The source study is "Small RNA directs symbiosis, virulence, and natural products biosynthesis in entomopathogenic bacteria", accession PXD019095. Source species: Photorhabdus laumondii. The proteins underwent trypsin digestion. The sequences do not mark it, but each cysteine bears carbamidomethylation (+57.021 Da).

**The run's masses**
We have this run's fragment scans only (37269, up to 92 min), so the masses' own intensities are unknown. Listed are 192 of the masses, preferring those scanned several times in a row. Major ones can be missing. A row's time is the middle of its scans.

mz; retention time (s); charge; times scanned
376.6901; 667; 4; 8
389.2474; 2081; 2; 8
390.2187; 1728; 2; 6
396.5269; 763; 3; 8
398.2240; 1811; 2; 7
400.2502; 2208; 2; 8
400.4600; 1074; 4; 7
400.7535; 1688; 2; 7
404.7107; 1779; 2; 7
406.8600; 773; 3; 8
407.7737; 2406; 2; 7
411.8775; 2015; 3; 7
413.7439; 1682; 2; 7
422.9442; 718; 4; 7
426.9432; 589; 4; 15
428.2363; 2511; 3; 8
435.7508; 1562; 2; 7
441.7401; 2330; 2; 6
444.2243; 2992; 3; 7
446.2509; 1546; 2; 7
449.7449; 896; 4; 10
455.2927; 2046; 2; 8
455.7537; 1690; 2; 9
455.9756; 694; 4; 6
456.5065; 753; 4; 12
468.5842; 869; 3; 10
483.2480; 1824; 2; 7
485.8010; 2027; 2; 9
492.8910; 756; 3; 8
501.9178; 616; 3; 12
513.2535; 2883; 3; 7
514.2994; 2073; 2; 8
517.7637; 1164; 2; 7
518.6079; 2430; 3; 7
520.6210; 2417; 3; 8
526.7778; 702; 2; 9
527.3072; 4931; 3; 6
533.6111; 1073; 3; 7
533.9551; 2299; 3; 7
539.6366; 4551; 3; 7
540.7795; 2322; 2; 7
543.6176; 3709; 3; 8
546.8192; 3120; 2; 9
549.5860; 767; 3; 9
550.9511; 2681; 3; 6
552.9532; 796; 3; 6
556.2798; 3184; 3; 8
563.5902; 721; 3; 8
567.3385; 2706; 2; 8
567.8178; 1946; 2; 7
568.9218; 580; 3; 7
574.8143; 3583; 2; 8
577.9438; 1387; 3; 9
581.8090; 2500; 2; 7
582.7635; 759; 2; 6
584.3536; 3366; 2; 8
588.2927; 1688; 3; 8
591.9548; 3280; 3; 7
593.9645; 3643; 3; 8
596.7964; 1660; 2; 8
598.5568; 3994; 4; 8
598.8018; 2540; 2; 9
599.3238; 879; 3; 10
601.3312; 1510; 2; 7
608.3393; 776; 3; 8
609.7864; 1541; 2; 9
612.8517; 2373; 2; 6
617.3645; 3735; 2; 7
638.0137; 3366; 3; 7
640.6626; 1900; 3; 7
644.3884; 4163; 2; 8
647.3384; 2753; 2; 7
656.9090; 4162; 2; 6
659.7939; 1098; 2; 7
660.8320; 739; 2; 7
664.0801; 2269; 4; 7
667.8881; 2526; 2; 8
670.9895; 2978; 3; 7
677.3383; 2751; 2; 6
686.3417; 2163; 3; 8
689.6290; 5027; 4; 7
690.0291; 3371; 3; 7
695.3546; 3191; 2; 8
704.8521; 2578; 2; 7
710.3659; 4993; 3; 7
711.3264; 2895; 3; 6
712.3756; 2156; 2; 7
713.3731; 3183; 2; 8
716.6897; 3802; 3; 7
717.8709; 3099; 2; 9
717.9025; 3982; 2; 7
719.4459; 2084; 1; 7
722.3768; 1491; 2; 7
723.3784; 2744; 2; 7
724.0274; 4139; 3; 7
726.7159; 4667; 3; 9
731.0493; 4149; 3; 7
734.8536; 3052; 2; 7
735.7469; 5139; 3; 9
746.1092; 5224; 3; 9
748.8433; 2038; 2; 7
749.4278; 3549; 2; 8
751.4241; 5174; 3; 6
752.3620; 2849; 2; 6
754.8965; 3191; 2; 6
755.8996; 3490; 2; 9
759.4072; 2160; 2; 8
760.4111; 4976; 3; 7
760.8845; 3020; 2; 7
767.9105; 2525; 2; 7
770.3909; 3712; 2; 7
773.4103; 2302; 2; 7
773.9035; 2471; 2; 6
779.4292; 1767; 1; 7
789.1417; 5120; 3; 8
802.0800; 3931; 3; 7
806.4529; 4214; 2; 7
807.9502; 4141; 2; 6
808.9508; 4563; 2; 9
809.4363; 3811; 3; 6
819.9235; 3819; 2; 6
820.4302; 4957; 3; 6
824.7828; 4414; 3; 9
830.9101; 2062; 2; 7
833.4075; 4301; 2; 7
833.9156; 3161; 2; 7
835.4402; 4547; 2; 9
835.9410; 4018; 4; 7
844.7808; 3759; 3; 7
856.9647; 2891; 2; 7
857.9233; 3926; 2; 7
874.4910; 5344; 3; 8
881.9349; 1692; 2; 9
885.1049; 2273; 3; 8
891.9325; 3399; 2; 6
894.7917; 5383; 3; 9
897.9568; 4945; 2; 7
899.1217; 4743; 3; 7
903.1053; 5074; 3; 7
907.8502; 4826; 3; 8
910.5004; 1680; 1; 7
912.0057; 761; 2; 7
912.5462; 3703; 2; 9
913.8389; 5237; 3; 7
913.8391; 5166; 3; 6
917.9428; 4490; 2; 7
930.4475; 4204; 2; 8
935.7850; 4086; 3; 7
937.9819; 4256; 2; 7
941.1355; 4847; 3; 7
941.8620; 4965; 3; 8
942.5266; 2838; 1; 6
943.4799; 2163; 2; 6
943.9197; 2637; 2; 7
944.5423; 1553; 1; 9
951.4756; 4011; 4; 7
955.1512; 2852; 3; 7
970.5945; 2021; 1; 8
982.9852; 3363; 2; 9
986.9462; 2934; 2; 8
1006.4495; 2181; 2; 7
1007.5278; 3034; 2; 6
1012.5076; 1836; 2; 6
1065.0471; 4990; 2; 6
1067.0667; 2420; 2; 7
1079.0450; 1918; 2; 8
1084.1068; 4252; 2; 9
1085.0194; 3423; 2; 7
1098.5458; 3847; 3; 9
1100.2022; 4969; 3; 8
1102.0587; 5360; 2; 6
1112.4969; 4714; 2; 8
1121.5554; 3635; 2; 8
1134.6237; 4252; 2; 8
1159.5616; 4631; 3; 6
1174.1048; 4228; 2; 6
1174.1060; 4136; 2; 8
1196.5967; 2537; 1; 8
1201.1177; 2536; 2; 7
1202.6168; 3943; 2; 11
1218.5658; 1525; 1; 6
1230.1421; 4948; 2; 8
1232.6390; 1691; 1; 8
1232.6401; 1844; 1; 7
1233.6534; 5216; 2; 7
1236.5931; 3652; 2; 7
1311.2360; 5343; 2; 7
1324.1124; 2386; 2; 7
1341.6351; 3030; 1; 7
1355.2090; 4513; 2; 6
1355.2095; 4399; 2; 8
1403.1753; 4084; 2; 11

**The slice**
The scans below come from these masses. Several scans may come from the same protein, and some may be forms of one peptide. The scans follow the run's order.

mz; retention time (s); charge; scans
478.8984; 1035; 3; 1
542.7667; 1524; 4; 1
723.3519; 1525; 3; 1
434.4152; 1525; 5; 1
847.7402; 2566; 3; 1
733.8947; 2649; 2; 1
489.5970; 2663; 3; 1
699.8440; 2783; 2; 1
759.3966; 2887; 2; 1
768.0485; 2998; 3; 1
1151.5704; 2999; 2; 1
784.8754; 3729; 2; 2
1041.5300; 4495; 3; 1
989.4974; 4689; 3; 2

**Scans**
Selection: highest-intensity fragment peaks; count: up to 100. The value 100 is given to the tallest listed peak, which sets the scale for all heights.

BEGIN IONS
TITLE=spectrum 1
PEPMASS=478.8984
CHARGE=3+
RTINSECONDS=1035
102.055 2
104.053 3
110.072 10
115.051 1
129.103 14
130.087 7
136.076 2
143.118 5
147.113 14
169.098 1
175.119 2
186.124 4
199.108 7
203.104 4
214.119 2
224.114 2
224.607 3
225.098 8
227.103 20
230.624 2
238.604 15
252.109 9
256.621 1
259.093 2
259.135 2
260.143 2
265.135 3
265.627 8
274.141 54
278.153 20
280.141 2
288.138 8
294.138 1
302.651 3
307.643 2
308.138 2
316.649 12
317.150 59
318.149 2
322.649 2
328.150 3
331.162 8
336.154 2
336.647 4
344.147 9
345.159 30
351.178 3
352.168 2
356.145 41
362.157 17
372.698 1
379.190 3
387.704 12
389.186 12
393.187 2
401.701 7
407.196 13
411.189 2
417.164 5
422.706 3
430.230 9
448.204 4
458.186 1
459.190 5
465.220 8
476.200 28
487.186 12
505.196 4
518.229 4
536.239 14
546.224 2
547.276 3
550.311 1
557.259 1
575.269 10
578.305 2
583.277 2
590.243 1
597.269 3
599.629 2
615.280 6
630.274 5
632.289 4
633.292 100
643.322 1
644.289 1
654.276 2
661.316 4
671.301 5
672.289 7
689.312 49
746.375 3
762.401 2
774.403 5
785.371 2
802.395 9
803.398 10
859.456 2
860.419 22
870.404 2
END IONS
Peak assignments:
147.113,y1
278.153,y2
407.196,y3
536.239,y4
633.292,y5
317.150,y5++
746.375,y6
803.398,y7
860.419,y8
225.098,b2
362.157,b3
476.200,b4
238.604,b4++
575.269,b5
288.138,b5++
632.289,b6
316.649,b6++
689.312,b7
345.159,b7++
802.395,b8
401.701,b8++
129.103,y1-H2O
130.087,y1-NH3
260.143,y2-H2O
389.186,y3-H2O
518.229,y4-H2O
344.147,b3-H2O
458.186,b4-H2O
557.259,b5-H2O
307.643,b6-H2O++
308.138,b6-NH3++
671.301,b7-H2O
672.289,b7-NH3
336.154,b7-H2O++
336.647,b7-NH3++
785.371,b8-NH3
393.187,b8-NH3++
448.204,a4
547.276,a5
661.316,a7
774.403,a8
115.051,internal GG
186.124,internal NV-CO
199.108,internal PE-CO
214.119,internal NV
224.114,internal HN-CO
227.103,internal PE
252.109,internal HN
259.093,internal EE
351.178,internal HNV
356.145,internal PEE
487.186,internal PEEM
102.055,imm(E)
104.053,imm(M)
110.072,imm(H)
Peptide call: SHHNVGGLPEEMK
Assignment confidence: confident

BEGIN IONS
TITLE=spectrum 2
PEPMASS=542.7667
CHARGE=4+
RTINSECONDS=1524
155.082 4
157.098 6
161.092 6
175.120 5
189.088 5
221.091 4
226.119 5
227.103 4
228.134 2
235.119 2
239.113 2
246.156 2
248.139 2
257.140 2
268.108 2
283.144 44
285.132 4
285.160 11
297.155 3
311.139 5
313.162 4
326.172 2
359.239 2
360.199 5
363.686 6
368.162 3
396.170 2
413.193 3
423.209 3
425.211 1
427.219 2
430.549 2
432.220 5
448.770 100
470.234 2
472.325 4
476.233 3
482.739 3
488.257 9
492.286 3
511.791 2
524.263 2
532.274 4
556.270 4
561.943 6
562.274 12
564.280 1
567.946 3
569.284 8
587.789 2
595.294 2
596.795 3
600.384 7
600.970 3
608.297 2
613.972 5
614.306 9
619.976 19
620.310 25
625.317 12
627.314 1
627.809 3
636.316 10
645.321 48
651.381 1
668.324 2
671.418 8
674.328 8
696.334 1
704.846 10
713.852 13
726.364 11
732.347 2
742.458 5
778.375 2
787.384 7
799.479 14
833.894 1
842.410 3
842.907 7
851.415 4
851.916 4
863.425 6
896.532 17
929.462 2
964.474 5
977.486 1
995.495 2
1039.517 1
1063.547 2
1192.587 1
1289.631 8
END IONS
Peak assignments:
175.120,y1
360.199,y3
488.257,y4
625.317,y5
313.162,y5++
726.364,y6
363.686,y6++
863.425,y7
432.220,y7++
964.474,y8
482.739,y8++
1063.547,y9
532.274,y9++
1192.587,y10
596.795,y10++
1289.631,y11
645.321,y11++
430.549,y11+++
713.852,y12++
476.233,y12+++
787.384,y13++
851.415,y14++
567.946,y14+++
600.970,y15+++
929.462,y16++
619.976,y16+++
674.328,y17+++
311.139,b2
368.162,b3
595.294,b5
608.297,y5-NH3
423.209,y7-H2O++
587.789,y10-H2O++
636.316,y11-H2O++
704.846,y12-H2O++
778.375,y13-H2O++
842.410,y14-H2O++
842.907,y14-NH3++
283.144,a2
157.098,internal GV
221.091,internal YG
227.103,internal PE
228.134,internal VQ
235.119,internal HP
239.113,internal TH
257.140,internal FH-CO
285.132,internal FH
285.160,internal GVQ
326.172,internal PEV
413.193,internal QFH
427.219,internal PEVT
564.280,internal PEVTH
620.310,y16+++ M+1
851.916,y14++ M+1
Peptide call: FYGVQFHPEVTHTHQGQR
Assignment confidence: confident
Probable co-eluting peptide: TSPGAAQLIAR [z=2] - b2 189.088, y2 246.156, y3 359.239, y4 472.325, y5 600.384, y6 671.418, y7 742.458, y8 799.479, y9 896.532

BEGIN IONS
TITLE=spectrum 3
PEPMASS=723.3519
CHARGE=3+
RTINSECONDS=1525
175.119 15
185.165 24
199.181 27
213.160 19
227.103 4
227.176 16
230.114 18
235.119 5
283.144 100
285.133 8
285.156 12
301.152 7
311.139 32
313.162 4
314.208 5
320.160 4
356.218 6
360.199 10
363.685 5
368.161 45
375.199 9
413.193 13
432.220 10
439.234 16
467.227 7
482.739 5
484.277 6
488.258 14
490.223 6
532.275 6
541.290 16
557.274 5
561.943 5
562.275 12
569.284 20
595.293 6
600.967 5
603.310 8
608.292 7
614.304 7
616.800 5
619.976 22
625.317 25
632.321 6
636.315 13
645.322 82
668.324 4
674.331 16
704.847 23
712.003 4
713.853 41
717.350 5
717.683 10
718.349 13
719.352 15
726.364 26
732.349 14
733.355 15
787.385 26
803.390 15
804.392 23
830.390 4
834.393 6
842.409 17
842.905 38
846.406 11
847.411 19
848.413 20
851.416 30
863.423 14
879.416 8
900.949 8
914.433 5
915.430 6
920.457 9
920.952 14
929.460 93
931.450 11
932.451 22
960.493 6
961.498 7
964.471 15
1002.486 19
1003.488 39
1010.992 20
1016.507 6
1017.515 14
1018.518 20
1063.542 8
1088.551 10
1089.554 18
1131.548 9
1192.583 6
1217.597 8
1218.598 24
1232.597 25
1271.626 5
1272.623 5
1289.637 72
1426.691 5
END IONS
The same neutral mass as scan 2, at another charge and at about the same time. Recurring here: scan 2's y11++, y12++, y13++, y14++, y15+++, y16++, y16+++ and y17+++.
Peak assignments:
175.119,y1
360.199,y3
488.258,y4
625.317,y5
313.162,y5++
726.364,y6
363.685,y6++
863.423,y7
432.220,y7++
964.471,y8
482.739,y8++
1063.542,y9
532.275,y9++
1192.583,y10
1289.637,y11
645.322,y11++
1426.691,y12
713.853,y12++
787.385,y13++
851.416,y14++
900.949,y15++
600.967,y15+++
929.460,y16++
619.976,y16+++
1010.992,y17++
674.331,y17+++
311.139,b2
368.161,b3
467.227,b4
595.293,b5
879.416,b7
608.292,y5-NH3
1271.626,y11-H2O
636.315,y11-H2O++
704.847,y12-H2O++
842.409,y14-H2O++
842.905,y14-NH3++
920.457,y16-H2O++
920.952,y16-NH3++
1002.486,y17-NH3++
283.144,a2
439.234,a4
717.350,p-H2O+++
717.683,p-NH3+++
227.103,internal PE
235.119,internal HP
285.133,internal FH
285.156,internal GVQ
320.160,internal YGV
413.193,internal QFH
1272.623,y11-H2O M+1
Peptide call: FYGVQFHPEVTHTHQGQR
Assignment confidence: confident
Probable co-eluting peptide: IVTQAQAEIDAER [z=2] - b2 213.160, b3 314.208, y3 375.199, y4 490.223, y5 603.310, y6 732.349, y7 803.390, y8 931.450

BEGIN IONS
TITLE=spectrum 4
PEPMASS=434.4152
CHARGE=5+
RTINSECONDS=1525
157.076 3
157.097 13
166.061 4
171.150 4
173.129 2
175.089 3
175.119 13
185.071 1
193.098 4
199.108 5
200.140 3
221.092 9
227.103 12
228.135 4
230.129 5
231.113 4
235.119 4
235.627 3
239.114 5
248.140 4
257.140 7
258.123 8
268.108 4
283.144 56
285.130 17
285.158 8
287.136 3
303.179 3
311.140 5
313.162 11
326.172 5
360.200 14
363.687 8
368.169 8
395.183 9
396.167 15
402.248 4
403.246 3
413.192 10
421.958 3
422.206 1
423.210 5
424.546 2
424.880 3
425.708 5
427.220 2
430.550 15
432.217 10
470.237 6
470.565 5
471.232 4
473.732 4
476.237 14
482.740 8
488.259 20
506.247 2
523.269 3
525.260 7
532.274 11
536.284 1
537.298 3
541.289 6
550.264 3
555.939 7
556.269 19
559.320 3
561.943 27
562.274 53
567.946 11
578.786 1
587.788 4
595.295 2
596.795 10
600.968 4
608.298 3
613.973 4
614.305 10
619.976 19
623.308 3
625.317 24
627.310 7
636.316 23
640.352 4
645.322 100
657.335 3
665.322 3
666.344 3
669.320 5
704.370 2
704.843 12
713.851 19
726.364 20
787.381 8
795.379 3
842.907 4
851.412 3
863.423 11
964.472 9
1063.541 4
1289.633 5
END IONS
The same neutral mass as scan 2, in a different charge state and at about the same time. Shared peaks include that scan's y11+++, y12++, y12+++, y13++, y14++, y14+++, y15+++ and y16+++.
Peak assignments:
175.119,y1
303.179,y2
360.200,y3
488.259,y4
625.317,y5
313.162,y5++
726.364,y6
363.687,y6++
863.423,y7
432.217,y7++
964.472,y8
482.740,y8++
1063.541,y9
532.274,y9++
596.795,y10++
1289.633,y11
645.322,y11++
430.550,y11+++
713.851,y12++
476.237,y12+++
787.381,y13++
525.260,y13+++
851.412,y14++
567.946,y14+++
600.968,y15+++
619.976,y16+++
311.140,b2
595.295,b5
665.322,b17+++
471.232,y4-NH3
423.210,y7-H2O++
473.732,y8-H2O++
523.269,y9-H2O++
587.788,y10-H2O++
636.316,y11-H2O++
704.843,y12-H2O++
842.907,y14-NH3++
283.144,a2
157.097,internal GV
193.098,internal YG-CO
199.108,internal PE-CO
200.140,internal VQ-CO
221.092,internal YG
227.103,internal PE
228.135,internal VQ
235.119,internal HP
239.114,internal TH
257.140,internal FH-CO
285.130,internal FH
285.158,internal GVQ
326.172,internal PEV
413.192,internal QFH
427.220,internal PEVT
Peptide call: FYGVQFHPEVTHTHQGQR
Assignment confidence: confident

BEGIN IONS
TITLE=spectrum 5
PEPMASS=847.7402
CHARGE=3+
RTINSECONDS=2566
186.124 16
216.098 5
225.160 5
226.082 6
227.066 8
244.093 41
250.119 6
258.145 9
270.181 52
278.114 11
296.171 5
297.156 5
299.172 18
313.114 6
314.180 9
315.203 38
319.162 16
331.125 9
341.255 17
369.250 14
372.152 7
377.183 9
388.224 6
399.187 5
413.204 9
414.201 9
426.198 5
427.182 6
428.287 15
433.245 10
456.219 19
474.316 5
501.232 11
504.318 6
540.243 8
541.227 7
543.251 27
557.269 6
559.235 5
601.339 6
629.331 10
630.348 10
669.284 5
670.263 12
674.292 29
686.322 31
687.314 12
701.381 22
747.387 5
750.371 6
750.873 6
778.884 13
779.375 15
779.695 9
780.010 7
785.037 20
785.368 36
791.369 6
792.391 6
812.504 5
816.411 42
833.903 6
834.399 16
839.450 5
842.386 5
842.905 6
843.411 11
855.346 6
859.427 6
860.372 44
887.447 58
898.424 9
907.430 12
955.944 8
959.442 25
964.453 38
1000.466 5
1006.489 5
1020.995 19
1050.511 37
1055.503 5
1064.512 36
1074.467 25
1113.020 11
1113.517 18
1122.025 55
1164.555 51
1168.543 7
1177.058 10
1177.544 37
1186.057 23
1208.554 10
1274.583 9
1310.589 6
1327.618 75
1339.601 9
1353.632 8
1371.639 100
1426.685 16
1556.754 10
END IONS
Peak assignments:
319.162,y3
456.219,y4
543.251,y5
674.292,y6
860.372,y7
959.442,y8
1074.467,y9
1274.583,y11
1371.639,y12
686.322,y12++
750.371,y13++
1556.754,y14
778.884,y14++
842.905,y15++
907.430,y16++
964.453,y17++
1020.995,y18++
1064.512,y19++
1122.025,y20++
1186.057,y21++
299.172,b3
414.201,b4
501.232,b5
1353.632,y12-H2O
833.903,y15-H2O++
834.399,y15-NH3++
898.424,y16-H2O++
955.944,y17-NH3++
1055.503,y19-H2O++
1113.020,y20-H2O++
1113.517,y20-NH3++
1177.058,y21-H2O++
1177.544,y21-NH3++
186.124,internal GK
216.098,internal QD-CO
244.093,internal QD
313.114,internal QDS-H2O
314.180,internal QGK
331.125,internal QDS
372.152,internal NEQ
413.204,internal PSLD
750.873,y13++ M+1
779.375,y14++ M+1
843.411,y15++ M+1
Peptide call: GIQDSLNEQGKPSLDVWMSHGDK
Assignment confidence: confident

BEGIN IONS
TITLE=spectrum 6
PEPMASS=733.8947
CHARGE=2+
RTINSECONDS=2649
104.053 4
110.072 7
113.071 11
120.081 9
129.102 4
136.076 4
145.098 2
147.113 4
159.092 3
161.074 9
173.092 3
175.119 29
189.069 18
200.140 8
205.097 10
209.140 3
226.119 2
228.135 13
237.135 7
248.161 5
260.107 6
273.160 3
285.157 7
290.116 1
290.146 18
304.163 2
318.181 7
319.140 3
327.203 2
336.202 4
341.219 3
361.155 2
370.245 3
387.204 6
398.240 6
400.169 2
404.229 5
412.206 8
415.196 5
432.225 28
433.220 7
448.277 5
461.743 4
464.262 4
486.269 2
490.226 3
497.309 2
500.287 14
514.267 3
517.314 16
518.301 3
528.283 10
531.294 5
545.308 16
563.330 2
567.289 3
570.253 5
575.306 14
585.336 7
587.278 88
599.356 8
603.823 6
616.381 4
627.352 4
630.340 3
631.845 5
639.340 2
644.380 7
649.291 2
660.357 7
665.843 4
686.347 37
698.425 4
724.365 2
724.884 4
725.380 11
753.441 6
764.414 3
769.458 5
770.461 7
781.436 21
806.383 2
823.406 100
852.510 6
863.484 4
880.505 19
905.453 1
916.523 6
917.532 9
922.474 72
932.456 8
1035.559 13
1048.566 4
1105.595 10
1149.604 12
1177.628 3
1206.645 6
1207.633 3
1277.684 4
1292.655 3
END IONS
Peak assignments:
175.119,y1
290.146,y2
490.226,y4
587.278,y5
686.347,y6
823.406,y7
412.206,y7++
922.474,y8
461.743,y8++
1035.559,y9
1149.604,y10
575.306,y10++
631.845,y11++
660.357,y12++
205.097,b2
318.181,b3
432.225,b4
545.308,b5
644.380,b6
781.436,b7
880.505,b8
1177.628,b11
1292.655,b12
570.253,y5-NH3
806.383,y7-NH3
905.453,y8-NH3
415.196,b4-NH3
528.283,b5-NH3
627.352,b6-NH3
764.414,b7-NH3
863.484,b8-NH3
404.229,a4
517.314,a5
616.381,a6
753.441,a7
852.510,a8
724.884,p-H2O++
725.380,p-NH3++
200.140,internal LN-CO
209.140,internal VH-CO
228.135,internal LN
237.135,internal VH
285.157,internal GLN
327.203,internal NIV
336.202,internal VHV
341.219,internal LNI
398.240,internal GLNI
464.262,internal NIVH
110.072,imm(H)
120.081,imm(F)
Peptide call: FGLNIVHVPAEDR
Assignment confidence: confident

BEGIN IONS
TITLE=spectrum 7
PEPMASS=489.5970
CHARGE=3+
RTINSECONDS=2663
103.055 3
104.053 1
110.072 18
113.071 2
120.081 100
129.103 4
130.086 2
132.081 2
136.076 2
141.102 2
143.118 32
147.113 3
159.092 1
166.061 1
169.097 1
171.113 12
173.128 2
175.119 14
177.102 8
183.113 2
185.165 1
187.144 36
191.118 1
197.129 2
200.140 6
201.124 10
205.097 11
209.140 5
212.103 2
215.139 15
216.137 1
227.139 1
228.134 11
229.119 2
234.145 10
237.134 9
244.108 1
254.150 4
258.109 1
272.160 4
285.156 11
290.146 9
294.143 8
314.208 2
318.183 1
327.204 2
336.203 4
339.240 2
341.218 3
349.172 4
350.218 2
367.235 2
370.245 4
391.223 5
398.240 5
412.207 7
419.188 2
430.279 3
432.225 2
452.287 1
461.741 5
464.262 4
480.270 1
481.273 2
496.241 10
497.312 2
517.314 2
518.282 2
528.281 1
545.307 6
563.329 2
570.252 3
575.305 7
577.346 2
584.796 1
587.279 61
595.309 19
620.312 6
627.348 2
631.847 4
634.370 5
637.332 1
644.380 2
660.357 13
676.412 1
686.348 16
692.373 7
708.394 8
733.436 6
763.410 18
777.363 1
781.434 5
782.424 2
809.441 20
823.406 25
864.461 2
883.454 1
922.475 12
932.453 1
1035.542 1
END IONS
Same neutral mass as scan 6, in a different charge state and at about the same time. Recurring here: scan 6's y6, y7, y7++, y8, y8++, y10++, y11++ and y12++.
Peak assignments:
175.119,y1
290.146,y2
419.188,y3
587.279,y5
294.143,y5++
686.348,y6
823.406,y7
412.207,y7++
922.475,y8
461.741,y8++
518.282,y9++
575.305,y10++
631.847,y11++
660.357,y12++
205.097,b2
318.183,b3
432.225,b4
545.307,b5
644.380,b6
781.434,b7
391.223,b7++
570.252,y5-NH3
528.281,b5-NH3
627.348,b6-NH3
177.102,a2
517.314,a5
141.102,internal PA-CO
169.097,internal PA
197.129,internal VP
200.140,internal LN-CO
209.140,internal VH-CO
228.134,internal LN
237.134,internal VH
285.156,internal GLN
327.204,internal NIV
336.203,internal VHV
341.218,internal LNI
350.218,internal IVH
398.240,internal GLNI
464.262,internal NIVH
110.072,imm(H)
120.081,imm(F)
782.424,b7 M+1
Peptide call: FGLNIVHVPAEDR
Assignment confidence: confident
Probable co-eluting peptide: GITLVFDSK [z=2] - y1 147.113, b2 171.113, y2 234.145, b3 272.160, y3 349.172, y4 496.241, y5 595.309, y6 708.394, y7 809.441

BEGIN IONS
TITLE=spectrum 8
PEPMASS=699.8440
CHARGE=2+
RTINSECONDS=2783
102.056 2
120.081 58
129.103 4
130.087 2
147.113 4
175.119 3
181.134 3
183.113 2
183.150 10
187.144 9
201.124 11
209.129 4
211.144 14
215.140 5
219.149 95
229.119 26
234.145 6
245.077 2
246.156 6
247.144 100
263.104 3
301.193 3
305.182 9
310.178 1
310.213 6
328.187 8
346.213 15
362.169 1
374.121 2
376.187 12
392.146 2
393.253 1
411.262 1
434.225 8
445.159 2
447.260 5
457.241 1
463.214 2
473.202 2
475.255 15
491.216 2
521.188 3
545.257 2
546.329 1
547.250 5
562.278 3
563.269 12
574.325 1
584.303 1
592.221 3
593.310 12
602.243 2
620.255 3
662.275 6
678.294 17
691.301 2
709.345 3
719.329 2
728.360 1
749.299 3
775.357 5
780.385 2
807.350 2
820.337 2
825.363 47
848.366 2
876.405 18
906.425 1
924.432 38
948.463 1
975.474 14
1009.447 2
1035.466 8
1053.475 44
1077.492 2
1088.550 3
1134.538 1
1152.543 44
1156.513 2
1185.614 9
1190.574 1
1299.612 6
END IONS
Peak assignments:
147.113,y1
234.145,y2
305.182,y3
434.225,y4
563.269,y5
678.294,y6
825.363,y7
924.432,y8
1053.475,y9
1152.543,y10
1299.612,y11
247.144,b2
346.213,b3
475.255,b4
574.325,b5
129.103,y1-H2O
130.087,y1-NH3
545.257,y5-H2O
807.350,y7-H2O
906.425,y8-H2O
1035.466,y9-H2O
1134.538,y10-H2O
457.241,b4-H2O
219.149,a2
447.260,a4
546.329,a5
201.124,internal VE-CO
229.119,internal VE
245.077,internal DE
263.104,internal FD
310.178,internal VEV-H2O
328.187,internal VEV
362.169,internal VFD
374.121,internal DEE
376.187,internal FVE
392.146,internal FDE
445.159,internal DEEA
491.216,internal EVFD
521.188,internal FDEE
102.056,imm(E)
120.081,imm(F)
Peptide call: VFVEVFDEEASK
Assignment confidence: confident

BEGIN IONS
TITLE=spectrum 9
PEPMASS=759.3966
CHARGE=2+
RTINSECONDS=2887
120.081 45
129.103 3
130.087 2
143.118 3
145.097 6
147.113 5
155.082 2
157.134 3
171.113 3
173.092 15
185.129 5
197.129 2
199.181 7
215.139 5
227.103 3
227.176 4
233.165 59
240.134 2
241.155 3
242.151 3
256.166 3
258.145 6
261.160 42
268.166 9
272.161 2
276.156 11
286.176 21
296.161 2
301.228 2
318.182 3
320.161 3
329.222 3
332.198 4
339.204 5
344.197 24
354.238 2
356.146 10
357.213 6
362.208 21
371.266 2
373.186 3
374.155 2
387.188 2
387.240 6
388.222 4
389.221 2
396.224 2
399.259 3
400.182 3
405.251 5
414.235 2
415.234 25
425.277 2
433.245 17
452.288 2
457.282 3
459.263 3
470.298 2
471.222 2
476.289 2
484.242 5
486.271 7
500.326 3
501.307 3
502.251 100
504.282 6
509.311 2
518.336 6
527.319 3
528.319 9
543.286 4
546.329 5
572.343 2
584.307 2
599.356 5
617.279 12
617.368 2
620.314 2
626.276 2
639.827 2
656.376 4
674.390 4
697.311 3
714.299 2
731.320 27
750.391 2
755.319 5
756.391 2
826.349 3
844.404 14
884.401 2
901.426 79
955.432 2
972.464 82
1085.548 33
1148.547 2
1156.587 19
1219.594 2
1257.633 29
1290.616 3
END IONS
Peak assignments:
147.113,y1
276.156,y2
502.251,y4
617.279,y5
731.320,y6
844.404,y7
901.426,y8
972.464,y9
1085.548,y10
1156.587,y11
1257.633,y12
261.160,b2
362.208,b3
433.245,b4
546.329,b5
617.368,b6
674.390,b7
129.103,y1-H2O
130.087,y1-NH3
258.145,y2-H2O
387.188,y3-H2O
484.242,y4-H2O
714.299,y6-NH3
884.401,y8-NH3
955.432,y9-NH3
620.314,y12-H2O++
344.197,b3-H2O
415.234,b4-H2O
528.319,b5-H2O
599.356,b6-H2O
656.376,b7-H2O
233.165,a2
405.251,a4
518.336,a5
750.391,p-H2O++
143.118,internal GI-CO
145.097,internal TA-CO
155.082,internal TA-H2O
157.134,internal AL-CO
171.113,internal GI
173.092,internal TA
185.129,internal AL
197.129,internal LT-H2O
215.139,internal LT
227.103,internal PE
242.151,internal LAG
256.166,internal ALA
268.166,internal LTA-H2O
286.176,internal LTA
356.146,internal PEE
357.213,internal TALA
399.259,internal LTAL
400.182,internal GIND
120.081,imm(F)
Peptide call: FLTALAGINDPEEK
Assignment confidence: confident

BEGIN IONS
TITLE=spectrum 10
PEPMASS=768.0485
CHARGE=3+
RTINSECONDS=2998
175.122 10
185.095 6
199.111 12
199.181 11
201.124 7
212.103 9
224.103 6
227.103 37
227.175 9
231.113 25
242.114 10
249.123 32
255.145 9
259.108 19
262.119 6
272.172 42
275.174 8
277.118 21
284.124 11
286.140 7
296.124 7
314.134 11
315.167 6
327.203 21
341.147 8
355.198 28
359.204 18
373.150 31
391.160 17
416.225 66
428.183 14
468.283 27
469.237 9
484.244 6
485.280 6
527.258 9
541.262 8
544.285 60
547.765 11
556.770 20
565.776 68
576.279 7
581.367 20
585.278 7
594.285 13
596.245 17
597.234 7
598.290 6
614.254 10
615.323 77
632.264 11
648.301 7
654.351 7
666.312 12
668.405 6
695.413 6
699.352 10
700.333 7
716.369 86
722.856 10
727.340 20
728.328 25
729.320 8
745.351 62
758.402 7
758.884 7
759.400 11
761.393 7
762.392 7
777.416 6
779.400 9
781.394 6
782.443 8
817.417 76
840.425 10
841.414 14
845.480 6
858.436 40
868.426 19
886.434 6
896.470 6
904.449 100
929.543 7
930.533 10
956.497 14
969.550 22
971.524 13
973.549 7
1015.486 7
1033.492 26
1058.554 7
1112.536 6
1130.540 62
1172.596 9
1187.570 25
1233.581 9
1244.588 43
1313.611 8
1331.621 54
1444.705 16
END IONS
Peak assignments:
272.172,y2
359.204,y3
416.225,y4
544.285,y5
615.323,y6
716.369,y7
817.417,y8
904.449,y9
1033.492,y10
1130.540,y11
565.776,y11++
1187.570,y12
594.285,y12++
1244.588,y13
1331.621,y14
666.312,y14++
1444.705,y15
722.856,y15++
779.400,y16++
956.497,y20++
277.118,b2
391.160,b3
632.264,b6
745.351,b7
858.436,b8
971.524,b9
1058.554,b10
1172.596,b12
255.145,y2-NH3
527.258,y5-NH3
598.290,y6-NH3
886.434,y9-H2O
1015.486,y10-H2O
1112.536,y11-H2O
556.770,y11-H2O++
585.278,y12-H2O++
1313.611,y14-H2O
259.108,b2-H2O
373.150,b3-H2O
614.254,b6-H2O
727.340,b7-H2O
728.328,b7-NH3
840.425,b8-H2O
841.414,b8-NH3
249.123,a2
185.095,internal PS
199.111,internal PE-CO
199.181,internal II-CO
201.124,internal LS
212.103,internal NP
224.103,internal PSG-H2O
227.103,internal PE
227.175,internal II
242.114,internal PSG
262.119,internal FN
284.124,internal GPE
296.124,internal PES-H2O
314.134,internal PES
315.167,internal LSGG
341.147,internal GGPE
355.198,internal PSGI
468.283,internal PSGII
581.367,internal PSGIIL
729.320,b7-NH3 M+1
Peptide call: EFNPSGIILSGGPESTTAQGSPR
Assignment confidence: confident

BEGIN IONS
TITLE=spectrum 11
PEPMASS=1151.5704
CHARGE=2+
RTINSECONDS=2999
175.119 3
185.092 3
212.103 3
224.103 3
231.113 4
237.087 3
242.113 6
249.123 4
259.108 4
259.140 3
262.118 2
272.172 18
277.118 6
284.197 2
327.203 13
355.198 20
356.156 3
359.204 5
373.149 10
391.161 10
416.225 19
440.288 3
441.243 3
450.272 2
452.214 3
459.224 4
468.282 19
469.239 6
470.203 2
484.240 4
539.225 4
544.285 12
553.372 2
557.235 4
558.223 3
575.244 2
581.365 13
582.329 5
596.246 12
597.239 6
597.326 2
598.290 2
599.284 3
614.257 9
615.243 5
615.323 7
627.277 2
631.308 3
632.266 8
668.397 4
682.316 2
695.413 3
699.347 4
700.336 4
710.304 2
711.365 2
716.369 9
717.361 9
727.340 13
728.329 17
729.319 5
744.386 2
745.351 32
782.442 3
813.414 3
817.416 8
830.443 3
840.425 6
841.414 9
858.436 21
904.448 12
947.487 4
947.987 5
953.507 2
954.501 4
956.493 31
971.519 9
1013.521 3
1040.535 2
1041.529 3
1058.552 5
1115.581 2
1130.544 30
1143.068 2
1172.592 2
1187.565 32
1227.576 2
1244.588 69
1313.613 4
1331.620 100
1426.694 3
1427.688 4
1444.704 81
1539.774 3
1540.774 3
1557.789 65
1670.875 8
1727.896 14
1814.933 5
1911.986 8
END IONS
The same neutral mass as scan 10, at another charge and at about the same time. The peaks in common include that scan's y8, y9, y11, y12, y13, y14, y15 and y20++.
Peak assignments:
175.119,y1
272.172,y2
359.204,y3
416.225,y4
544.285,y5
615.323,y6
716.369,y7
817.416,y8
904.448,y9
1130.544,y11
1187.565,y12
1244.588,y13
1331.620,y14
1444.704,y15
1557.789,y16
1670.875,y17
1727.896,y18
1814.933,y19
1911.986,y20
956.493,y20++
1013.521,y21++
277.118,b2
391.161,b3
575.244,b5
632.266,b6
745.351,b7
858.436,b8
971.519,b9
1058.552,b10
1115.581,b11
1172.592,b12
598.290,y6-NH3
699.347,y7-NH3
1313.613,y14-H2O
1426.694,y15-H2O
1427.688,y15-NH3
1539.774,y16-H2O
1540.774,y16-NH3
947.487,y20-H2O++
947.987,y20-NH3++
259.108,b2-H2O
373.149,b3-H2O
470.203,b4-H2O
557.235,b5-H2O
558.223,b5-NH3
614.257,b6-H2O
615.243,b6-NH3
727.340,b7-H2O
728.329,b7-NH3
840.425,b8-H2O
841.414,b8-NH3
953.507,b9-H2O
954.501,b9-NH3
1040.535,b10-H2O
1041.529,b10-NH3
249.123,a2
717.361,a7
830.443,a8
185.092,internal PS
212.103,internal NP
224.103,internal PSG-H2O
242.113,internal PSG
262.118,internal FN
284.197,internal GII
355.198,internal PSGI
356.156,internal NPSG
468.282,internal PSGII
581.365,internal PSGIIL
Peptide call: EFNPSGIILSGGPESTTAQGSPR
Assignment confidence: confident

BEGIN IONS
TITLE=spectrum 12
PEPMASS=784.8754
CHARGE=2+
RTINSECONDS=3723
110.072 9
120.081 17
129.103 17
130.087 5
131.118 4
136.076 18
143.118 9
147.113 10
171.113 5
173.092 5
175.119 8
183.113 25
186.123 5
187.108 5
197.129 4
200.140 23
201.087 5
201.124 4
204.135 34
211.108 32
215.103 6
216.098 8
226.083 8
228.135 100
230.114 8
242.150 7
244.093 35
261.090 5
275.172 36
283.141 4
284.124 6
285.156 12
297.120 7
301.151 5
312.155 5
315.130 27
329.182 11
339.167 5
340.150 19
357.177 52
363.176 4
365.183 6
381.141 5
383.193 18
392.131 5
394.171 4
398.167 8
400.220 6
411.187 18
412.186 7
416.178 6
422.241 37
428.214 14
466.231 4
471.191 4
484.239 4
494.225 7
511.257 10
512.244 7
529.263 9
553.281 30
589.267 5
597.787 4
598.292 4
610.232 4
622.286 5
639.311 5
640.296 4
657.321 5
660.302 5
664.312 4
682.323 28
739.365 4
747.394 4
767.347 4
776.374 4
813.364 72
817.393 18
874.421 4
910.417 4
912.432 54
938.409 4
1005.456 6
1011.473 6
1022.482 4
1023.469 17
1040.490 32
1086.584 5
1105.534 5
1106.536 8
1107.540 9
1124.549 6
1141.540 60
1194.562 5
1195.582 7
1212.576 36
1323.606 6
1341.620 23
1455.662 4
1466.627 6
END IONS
Peak assignments:
147.113,y1
204.135,y2
275.172,y3
422.241,y4
553.281,y5
682.323,y6
813.364,y7
912.432,y8
1040.490,y9
1141.540,y10
1212.576,y11
1341.620,y12
1455.662,y13
228.135,b2
357.177,b3
428.214,b4
529.263,b5
657.321,b6
129.103,y1-H2O
130.087,y1-NH3
186.123,y2-H2O
187.108,y2-NH3
664.312,y6-H2O
1022.482,y9-H2O
1023.469,y9-NH3
1194.562,y11-H2O
597.787,y11-H2O++
1323.606,y12-H2O
211.108,b2-NH3
339.167,b3-H2O
340.150,b3-NH3
411.187,b4-NH3
511.257,b5-H2O
639.311,b6-H2O
640.296,b6-NH3
739.365,b7-NH3
200.140,a2
329.182,a3
400.220,a4
173.092,internal AT
201.087,internal EA
216.098,internal NE-CO
226.083,internal NE-H2O
230.114,internal TQ
244.093,internal NE
261.090,internal ME
283.141,internal ATQ-H2O
297.120,internal NEA-H2O
301.151,internal ATQ
315.130,internal NEA
392.131,internal MEM
416.178,internal NEAT
120.081,imm(F)
412.186,b4-NH3 M+1
598.292,y11-H2O++ M+1
Peptide call: LNEATQVMEMFAGK
Assignment confidence: confident

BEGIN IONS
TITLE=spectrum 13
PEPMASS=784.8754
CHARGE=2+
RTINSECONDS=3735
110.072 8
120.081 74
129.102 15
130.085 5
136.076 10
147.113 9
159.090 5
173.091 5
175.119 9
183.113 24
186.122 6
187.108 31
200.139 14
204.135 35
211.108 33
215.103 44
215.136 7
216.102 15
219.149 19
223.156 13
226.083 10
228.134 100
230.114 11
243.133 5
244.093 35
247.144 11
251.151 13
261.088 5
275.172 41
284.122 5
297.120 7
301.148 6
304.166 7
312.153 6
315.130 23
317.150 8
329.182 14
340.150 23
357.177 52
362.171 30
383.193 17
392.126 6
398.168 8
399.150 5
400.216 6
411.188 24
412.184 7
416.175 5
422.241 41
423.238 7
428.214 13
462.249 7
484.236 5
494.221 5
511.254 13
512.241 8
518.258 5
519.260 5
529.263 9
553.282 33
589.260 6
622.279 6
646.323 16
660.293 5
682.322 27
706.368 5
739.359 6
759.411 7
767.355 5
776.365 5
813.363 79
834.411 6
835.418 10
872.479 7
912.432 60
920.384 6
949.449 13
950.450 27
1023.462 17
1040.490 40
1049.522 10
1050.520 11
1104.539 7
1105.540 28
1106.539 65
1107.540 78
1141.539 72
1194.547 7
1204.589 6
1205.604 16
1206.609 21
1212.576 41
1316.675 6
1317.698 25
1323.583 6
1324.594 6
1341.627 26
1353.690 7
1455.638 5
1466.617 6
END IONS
The same precursor as scan 12 and at about the same time. The peaks in common include scan 12's y5, y6, y7, y8, y9, y10, y11 and y12.
Peak assignments:
147.113,y1
204.135,y2
275.172,y3
422.241,y4
553.282,y5
682.322,y6
813.363,y7
912.432,y8
1040.490,y9
1141.539,y10
1212.576,y11
1341.627,y12
228.134,b2
357.177,b3
428.214,b4
529.263,b5
129.102,y1-H2O
130.085,y1-NH3
186.122,y2-H2O
187.108,y2-NH3
1023.462,y9-NH3
1324.594,y12-NH3
211.108,b2-NH3
340.150,b3-NH3
411.188,b4-NH3
511.254,b5-H2O
739.359,b7-NH3
200.139,a2
329.182,a3
400.216,a4
776.365,p-NH3++
173.091,internal AT
216.102,internal NE-CO
226.083,internal NE-H2O
230.114,internal TQ
244.093,internal NE
261.088,internal ME
297.120,internal NEA-H2O
301.148,internal ATQ
315.130,internal NEA
392.126,internal MEM
416.175,internal NEAT
120.081,imm(F)
412.184,b4-NH3 M+1
423.238,y4 M+1
Peptide call: LNEATQVMEMFAGK
Assignment confidence: confident

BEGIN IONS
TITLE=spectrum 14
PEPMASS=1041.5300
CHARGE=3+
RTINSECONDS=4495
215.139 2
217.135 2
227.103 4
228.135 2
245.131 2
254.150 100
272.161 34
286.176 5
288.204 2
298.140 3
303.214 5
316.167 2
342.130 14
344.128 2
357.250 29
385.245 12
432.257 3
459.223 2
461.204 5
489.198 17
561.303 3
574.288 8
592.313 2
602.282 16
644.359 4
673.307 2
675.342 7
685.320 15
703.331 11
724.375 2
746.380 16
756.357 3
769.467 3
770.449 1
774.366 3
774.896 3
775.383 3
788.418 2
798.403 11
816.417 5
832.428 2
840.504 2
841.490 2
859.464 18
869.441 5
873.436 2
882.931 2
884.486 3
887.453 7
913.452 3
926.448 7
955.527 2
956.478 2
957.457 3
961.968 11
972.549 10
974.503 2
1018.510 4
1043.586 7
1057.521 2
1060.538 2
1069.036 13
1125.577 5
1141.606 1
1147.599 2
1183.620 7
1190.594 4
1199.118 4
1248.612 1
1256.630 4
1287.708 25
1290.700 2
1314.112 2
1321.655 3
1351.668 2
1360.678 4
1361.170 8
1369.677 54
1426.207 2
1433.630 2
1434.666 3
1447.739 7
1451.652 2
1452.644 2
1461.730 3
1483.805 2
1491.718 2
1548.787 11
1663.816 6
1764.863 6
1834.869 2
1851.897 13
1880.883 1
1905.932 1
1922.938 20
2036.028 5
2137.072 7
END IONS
Peak assignments:
303.214,y2
432.257,y3
561.303,y4
675.342,y5
746.380,y6
859.464,y7
972.549,y8
1043.586,y9
1287.708,y11
644.359,y11++
1447.739,y12
724.375,y12++
1548.787,y13
774.896,y13++
1663.816,y14
1764.863,y15
882.931,y15++
1851.897,y16
926.448,y16++
1922.938,y17
961.968,y17++
2036.028,y18
1018.510,y18++
2137.072,y19
1069.036,y19++
1125.577,y20++
1199.118,y21++
1256.630,y22++
1369.677,y24++
1426.207,y25++
1461.730,y26++
272.161,b3
385.245,b4
873.436,b8
955.527,y8-NH3
1834.869,y16-NH3
1190.594,y21-NH3++
1360.678,y24-H2O++
1361.170,y24-NH3++
254.150,b3-H2O
357.250,a4
215.139,internal IT
217.135,internal PF-CO
227.103,internal PE
245.131,internal PF
286.176,internal TAI
316.167,internal PFA
342.130,internal PED
489.198,internal PEDF
602.282,internal PEDFI
703.331,internal PEDFIT
Peptide call: VTAIPEDFITIASTDTCPFAIIANEEKR
Assignment confidence: confident

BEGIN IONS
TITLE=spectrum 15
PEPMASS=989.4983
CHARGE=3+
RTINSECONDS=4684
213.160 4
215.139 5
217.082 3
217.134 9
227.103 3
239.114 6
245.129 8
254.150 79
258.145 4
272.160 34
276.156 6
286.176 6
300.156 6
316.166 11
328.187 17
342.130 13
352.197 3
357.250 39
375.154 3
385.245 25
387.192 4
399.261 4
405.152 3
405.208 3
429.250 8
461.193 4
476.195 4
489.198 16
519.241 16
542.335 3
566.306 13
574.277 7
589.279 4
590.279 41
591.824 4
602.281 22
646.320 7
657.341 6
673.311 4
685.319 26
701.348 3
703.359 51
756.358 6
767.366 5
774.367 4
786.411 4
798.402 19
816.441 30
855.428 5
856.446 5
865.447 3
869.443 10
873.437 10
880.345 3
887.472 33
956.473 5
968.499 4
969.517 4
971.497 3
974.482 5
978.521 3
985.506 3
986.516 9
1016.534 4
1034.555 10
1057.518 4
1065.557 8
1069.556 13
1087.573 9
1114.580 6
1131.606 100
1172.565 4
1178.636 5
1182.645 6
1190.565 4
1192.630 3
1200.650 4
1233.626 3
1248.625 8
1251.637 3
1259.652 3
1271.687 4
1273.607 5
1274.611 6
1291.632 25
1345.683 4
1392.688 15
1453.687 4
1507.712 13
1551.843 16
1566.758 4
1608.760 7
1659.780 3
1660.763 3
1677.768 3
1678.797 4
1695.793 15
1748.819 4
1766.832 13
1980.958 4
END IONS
Relative to scan 14, the neutral mass is about 156.10 Da lighter. Recurring here: scan 14's b3, b4 and b8. Moved by the same mass: scan 14's y3 to 276.156 (y2 here), y5 to 519.241 (y4 here), y6 to 590.279 (y5 here), y7 to 703.359 (y6 here), y8 to 816.441 (y7 here).
Peak assignments:
276.156,y2
519.241,y4
590.279,y5
703.359,y6
816.441,y7
1034.555,y9
1131.606,y10
566.306,y10++
1291.632,y11
646.320,y11++
1392.688,y12
1507.712,y13
1608.760,y14
1695.793,y15
1766.832,y16
1980.958,y18
956.473,y26+++
272.160,b3
385.245,b4
873.437,b8
986.516,b9
1087.573,b10
1200.650,b11
1271.687,b12
258.145,y2-H2O
387.192,y3-H2O
1016.534,y9-H2O
1114.580,y10-NH3
1274.611,y11-NH3
1677.768,y15-H2O
1748.819,y16-H2O
254.150,b3-H2O
855.428,b8-H2O
968.499,b9-H2O
1069.556,b10-H2O
1182.645,b11-H2O
357.250,a4
215.139,internal IT
217.082,internal TD
217.134,internal PF-CO
227.103,internal PE
245.129,internal PF
286.176,internal TAI
316.166,internal PFA
342.130,internal PED
375.154,internal ASTD
399.261,internal ITIA
429.250,internal PFAI
476.195,internal CPFA
489.198,internal PEDF
542.335,internal PFAII
602.281,internal PEDFI
856.446,b8-H2O M+1
969.517,b9-H2O M+1
1678.797,y15-H2O M+1
Peptide call: VTAIPEDFITIASTDTCPFAIIANEEK
Assignment confidence: confident

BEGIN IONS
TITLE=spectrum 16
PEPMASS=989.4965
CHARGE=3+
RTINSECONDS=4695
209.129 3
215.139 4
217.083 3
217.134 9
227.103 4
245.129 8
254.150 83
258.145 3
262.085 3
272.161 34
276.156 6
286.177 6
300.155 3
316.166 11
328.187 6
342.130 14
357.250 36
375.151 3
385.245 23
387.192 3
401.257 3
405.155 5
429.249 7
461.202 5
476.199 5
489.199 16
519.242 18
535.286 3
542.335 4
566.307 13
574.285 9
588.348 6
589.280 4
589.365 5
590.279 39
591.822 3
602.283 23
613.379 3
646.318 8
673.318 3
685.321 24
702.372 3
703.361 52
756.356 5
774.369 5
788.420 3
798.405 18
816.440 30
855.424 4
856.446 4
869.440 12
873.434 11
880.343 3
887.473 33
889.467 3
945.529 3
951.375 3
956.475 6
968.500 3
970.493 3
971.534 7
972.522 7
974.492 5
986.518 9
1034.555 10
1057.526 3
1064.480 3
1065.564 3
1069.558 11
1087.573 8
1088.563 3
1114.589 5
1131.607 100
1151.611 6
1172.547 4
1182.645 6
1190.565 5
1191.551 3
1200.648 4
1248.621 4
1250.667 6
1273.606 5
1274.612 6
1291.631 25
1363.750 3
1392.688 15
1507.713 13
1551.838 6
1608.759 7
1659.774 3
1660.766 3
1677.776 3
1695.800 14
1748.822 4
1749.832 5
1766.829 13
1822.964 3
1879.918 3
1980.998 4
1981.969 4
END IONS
Same precursor as scan 15 and at about the same time. Shared peaks include that scan's y11, y11++, y12, y13, y14, y15, y16 and y26+++.
Peak assignments:
276.156,y2
519.242,y4
590.279,y5
703.361,y6
816.440,y7
887.473,y8
1034.555,y9
1131.607,y10
566.307,y10++
1291.631,y11
646.318,y11++
1392.688,y12
1507.713,y13
1608.759,y14
1695.800,y15
1766.829,y16
1879.918,y17
956.475,y26+++
272.161,b3
385.245,b4
873.434,b8
986.518,b9
1087.573,b10
1200.648,b11
258.145,y2-H2O
387.192,y3-H2O
1114.589,y10-NH3
1273.606,y11-H2O
1274.612,y11-NH3
1677.776,y15-H2O
1748.822,y16-H2O
1749.832,y16-NH3
254.150,b3-H2O
855.424,b8-H2O
968.500,b9-H2O
1069.558,b10-H2O
1182.645,b11-H2O
357.250,a4
215.139,internal IT
217.083,internal TD
217.134,internal PF-CO
227.103,internal PE
245.129,internal PF
262.085,internal TC
286.177,internal TAI
316.166,internal PFA
342.130,internal PED
375.151,internal ASTD
405.155,internal CPF
429.249,internal PFAI
476.199,internal CPFA
489.199,internal PEDF
542.335,internal PFAII
602.283,internal PEDFI
613.379,internal PFAIIA
1088.563,b10 M+1
Peptide call: VTAIPEDFITIASTDTCPFAIIANEEK
Assignment confidence: confident

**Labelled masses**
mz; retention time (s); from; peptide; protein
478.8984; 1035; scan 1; SHHNVGGLPEEMK; guaA
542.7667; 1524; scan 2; FYGVQFHPEVTHTHQGQR; guaA
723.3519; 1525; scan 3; FYGVQFHPEVTHTHQGQR; guaA
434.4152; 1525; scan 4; FYGVQFHPEVTHTHQGQR; guaA
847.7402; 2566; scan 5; GIQDSLNEQGKPSLDVWMSHGDK; guaA
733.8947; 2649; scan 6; FGLNIVHVPAEDR; guaA
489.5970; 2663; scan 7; FGLNIVHVPAEDR; guaA
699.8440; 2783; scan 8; VFVEVFDEEASK; guaA
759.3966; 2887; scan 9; FLTALAGINDPEEK; guaA
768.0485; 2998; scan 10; EFNPSGIILSGGPESTTAQGSPR; guaA
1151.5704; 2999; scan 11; EFNPSGIILSGGPESTTAQGSPR; guaA
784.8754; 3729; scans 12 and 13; LNEATQVMEMFAGK; guaA
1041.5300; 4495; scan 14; VTAIPEDFITIASTDTCPFAIIANEEKR; guaA
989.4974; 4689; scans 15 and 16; VTAIPEDFITIASTDTCPFAIIANEEK; guaA

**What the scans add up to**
- Scans 1, 2, 3, 4, 5, 6, 7, 8, 9, 10, 11, 12, 13, 14, 15 and 16: 10 peptides of GMP synthase [glutamine-hydrolyzing] (guaA, Q7N3K4). These scans cover residues 48-70, 124-192, 267-307, 314-325 and 357-369 of its 525 residues.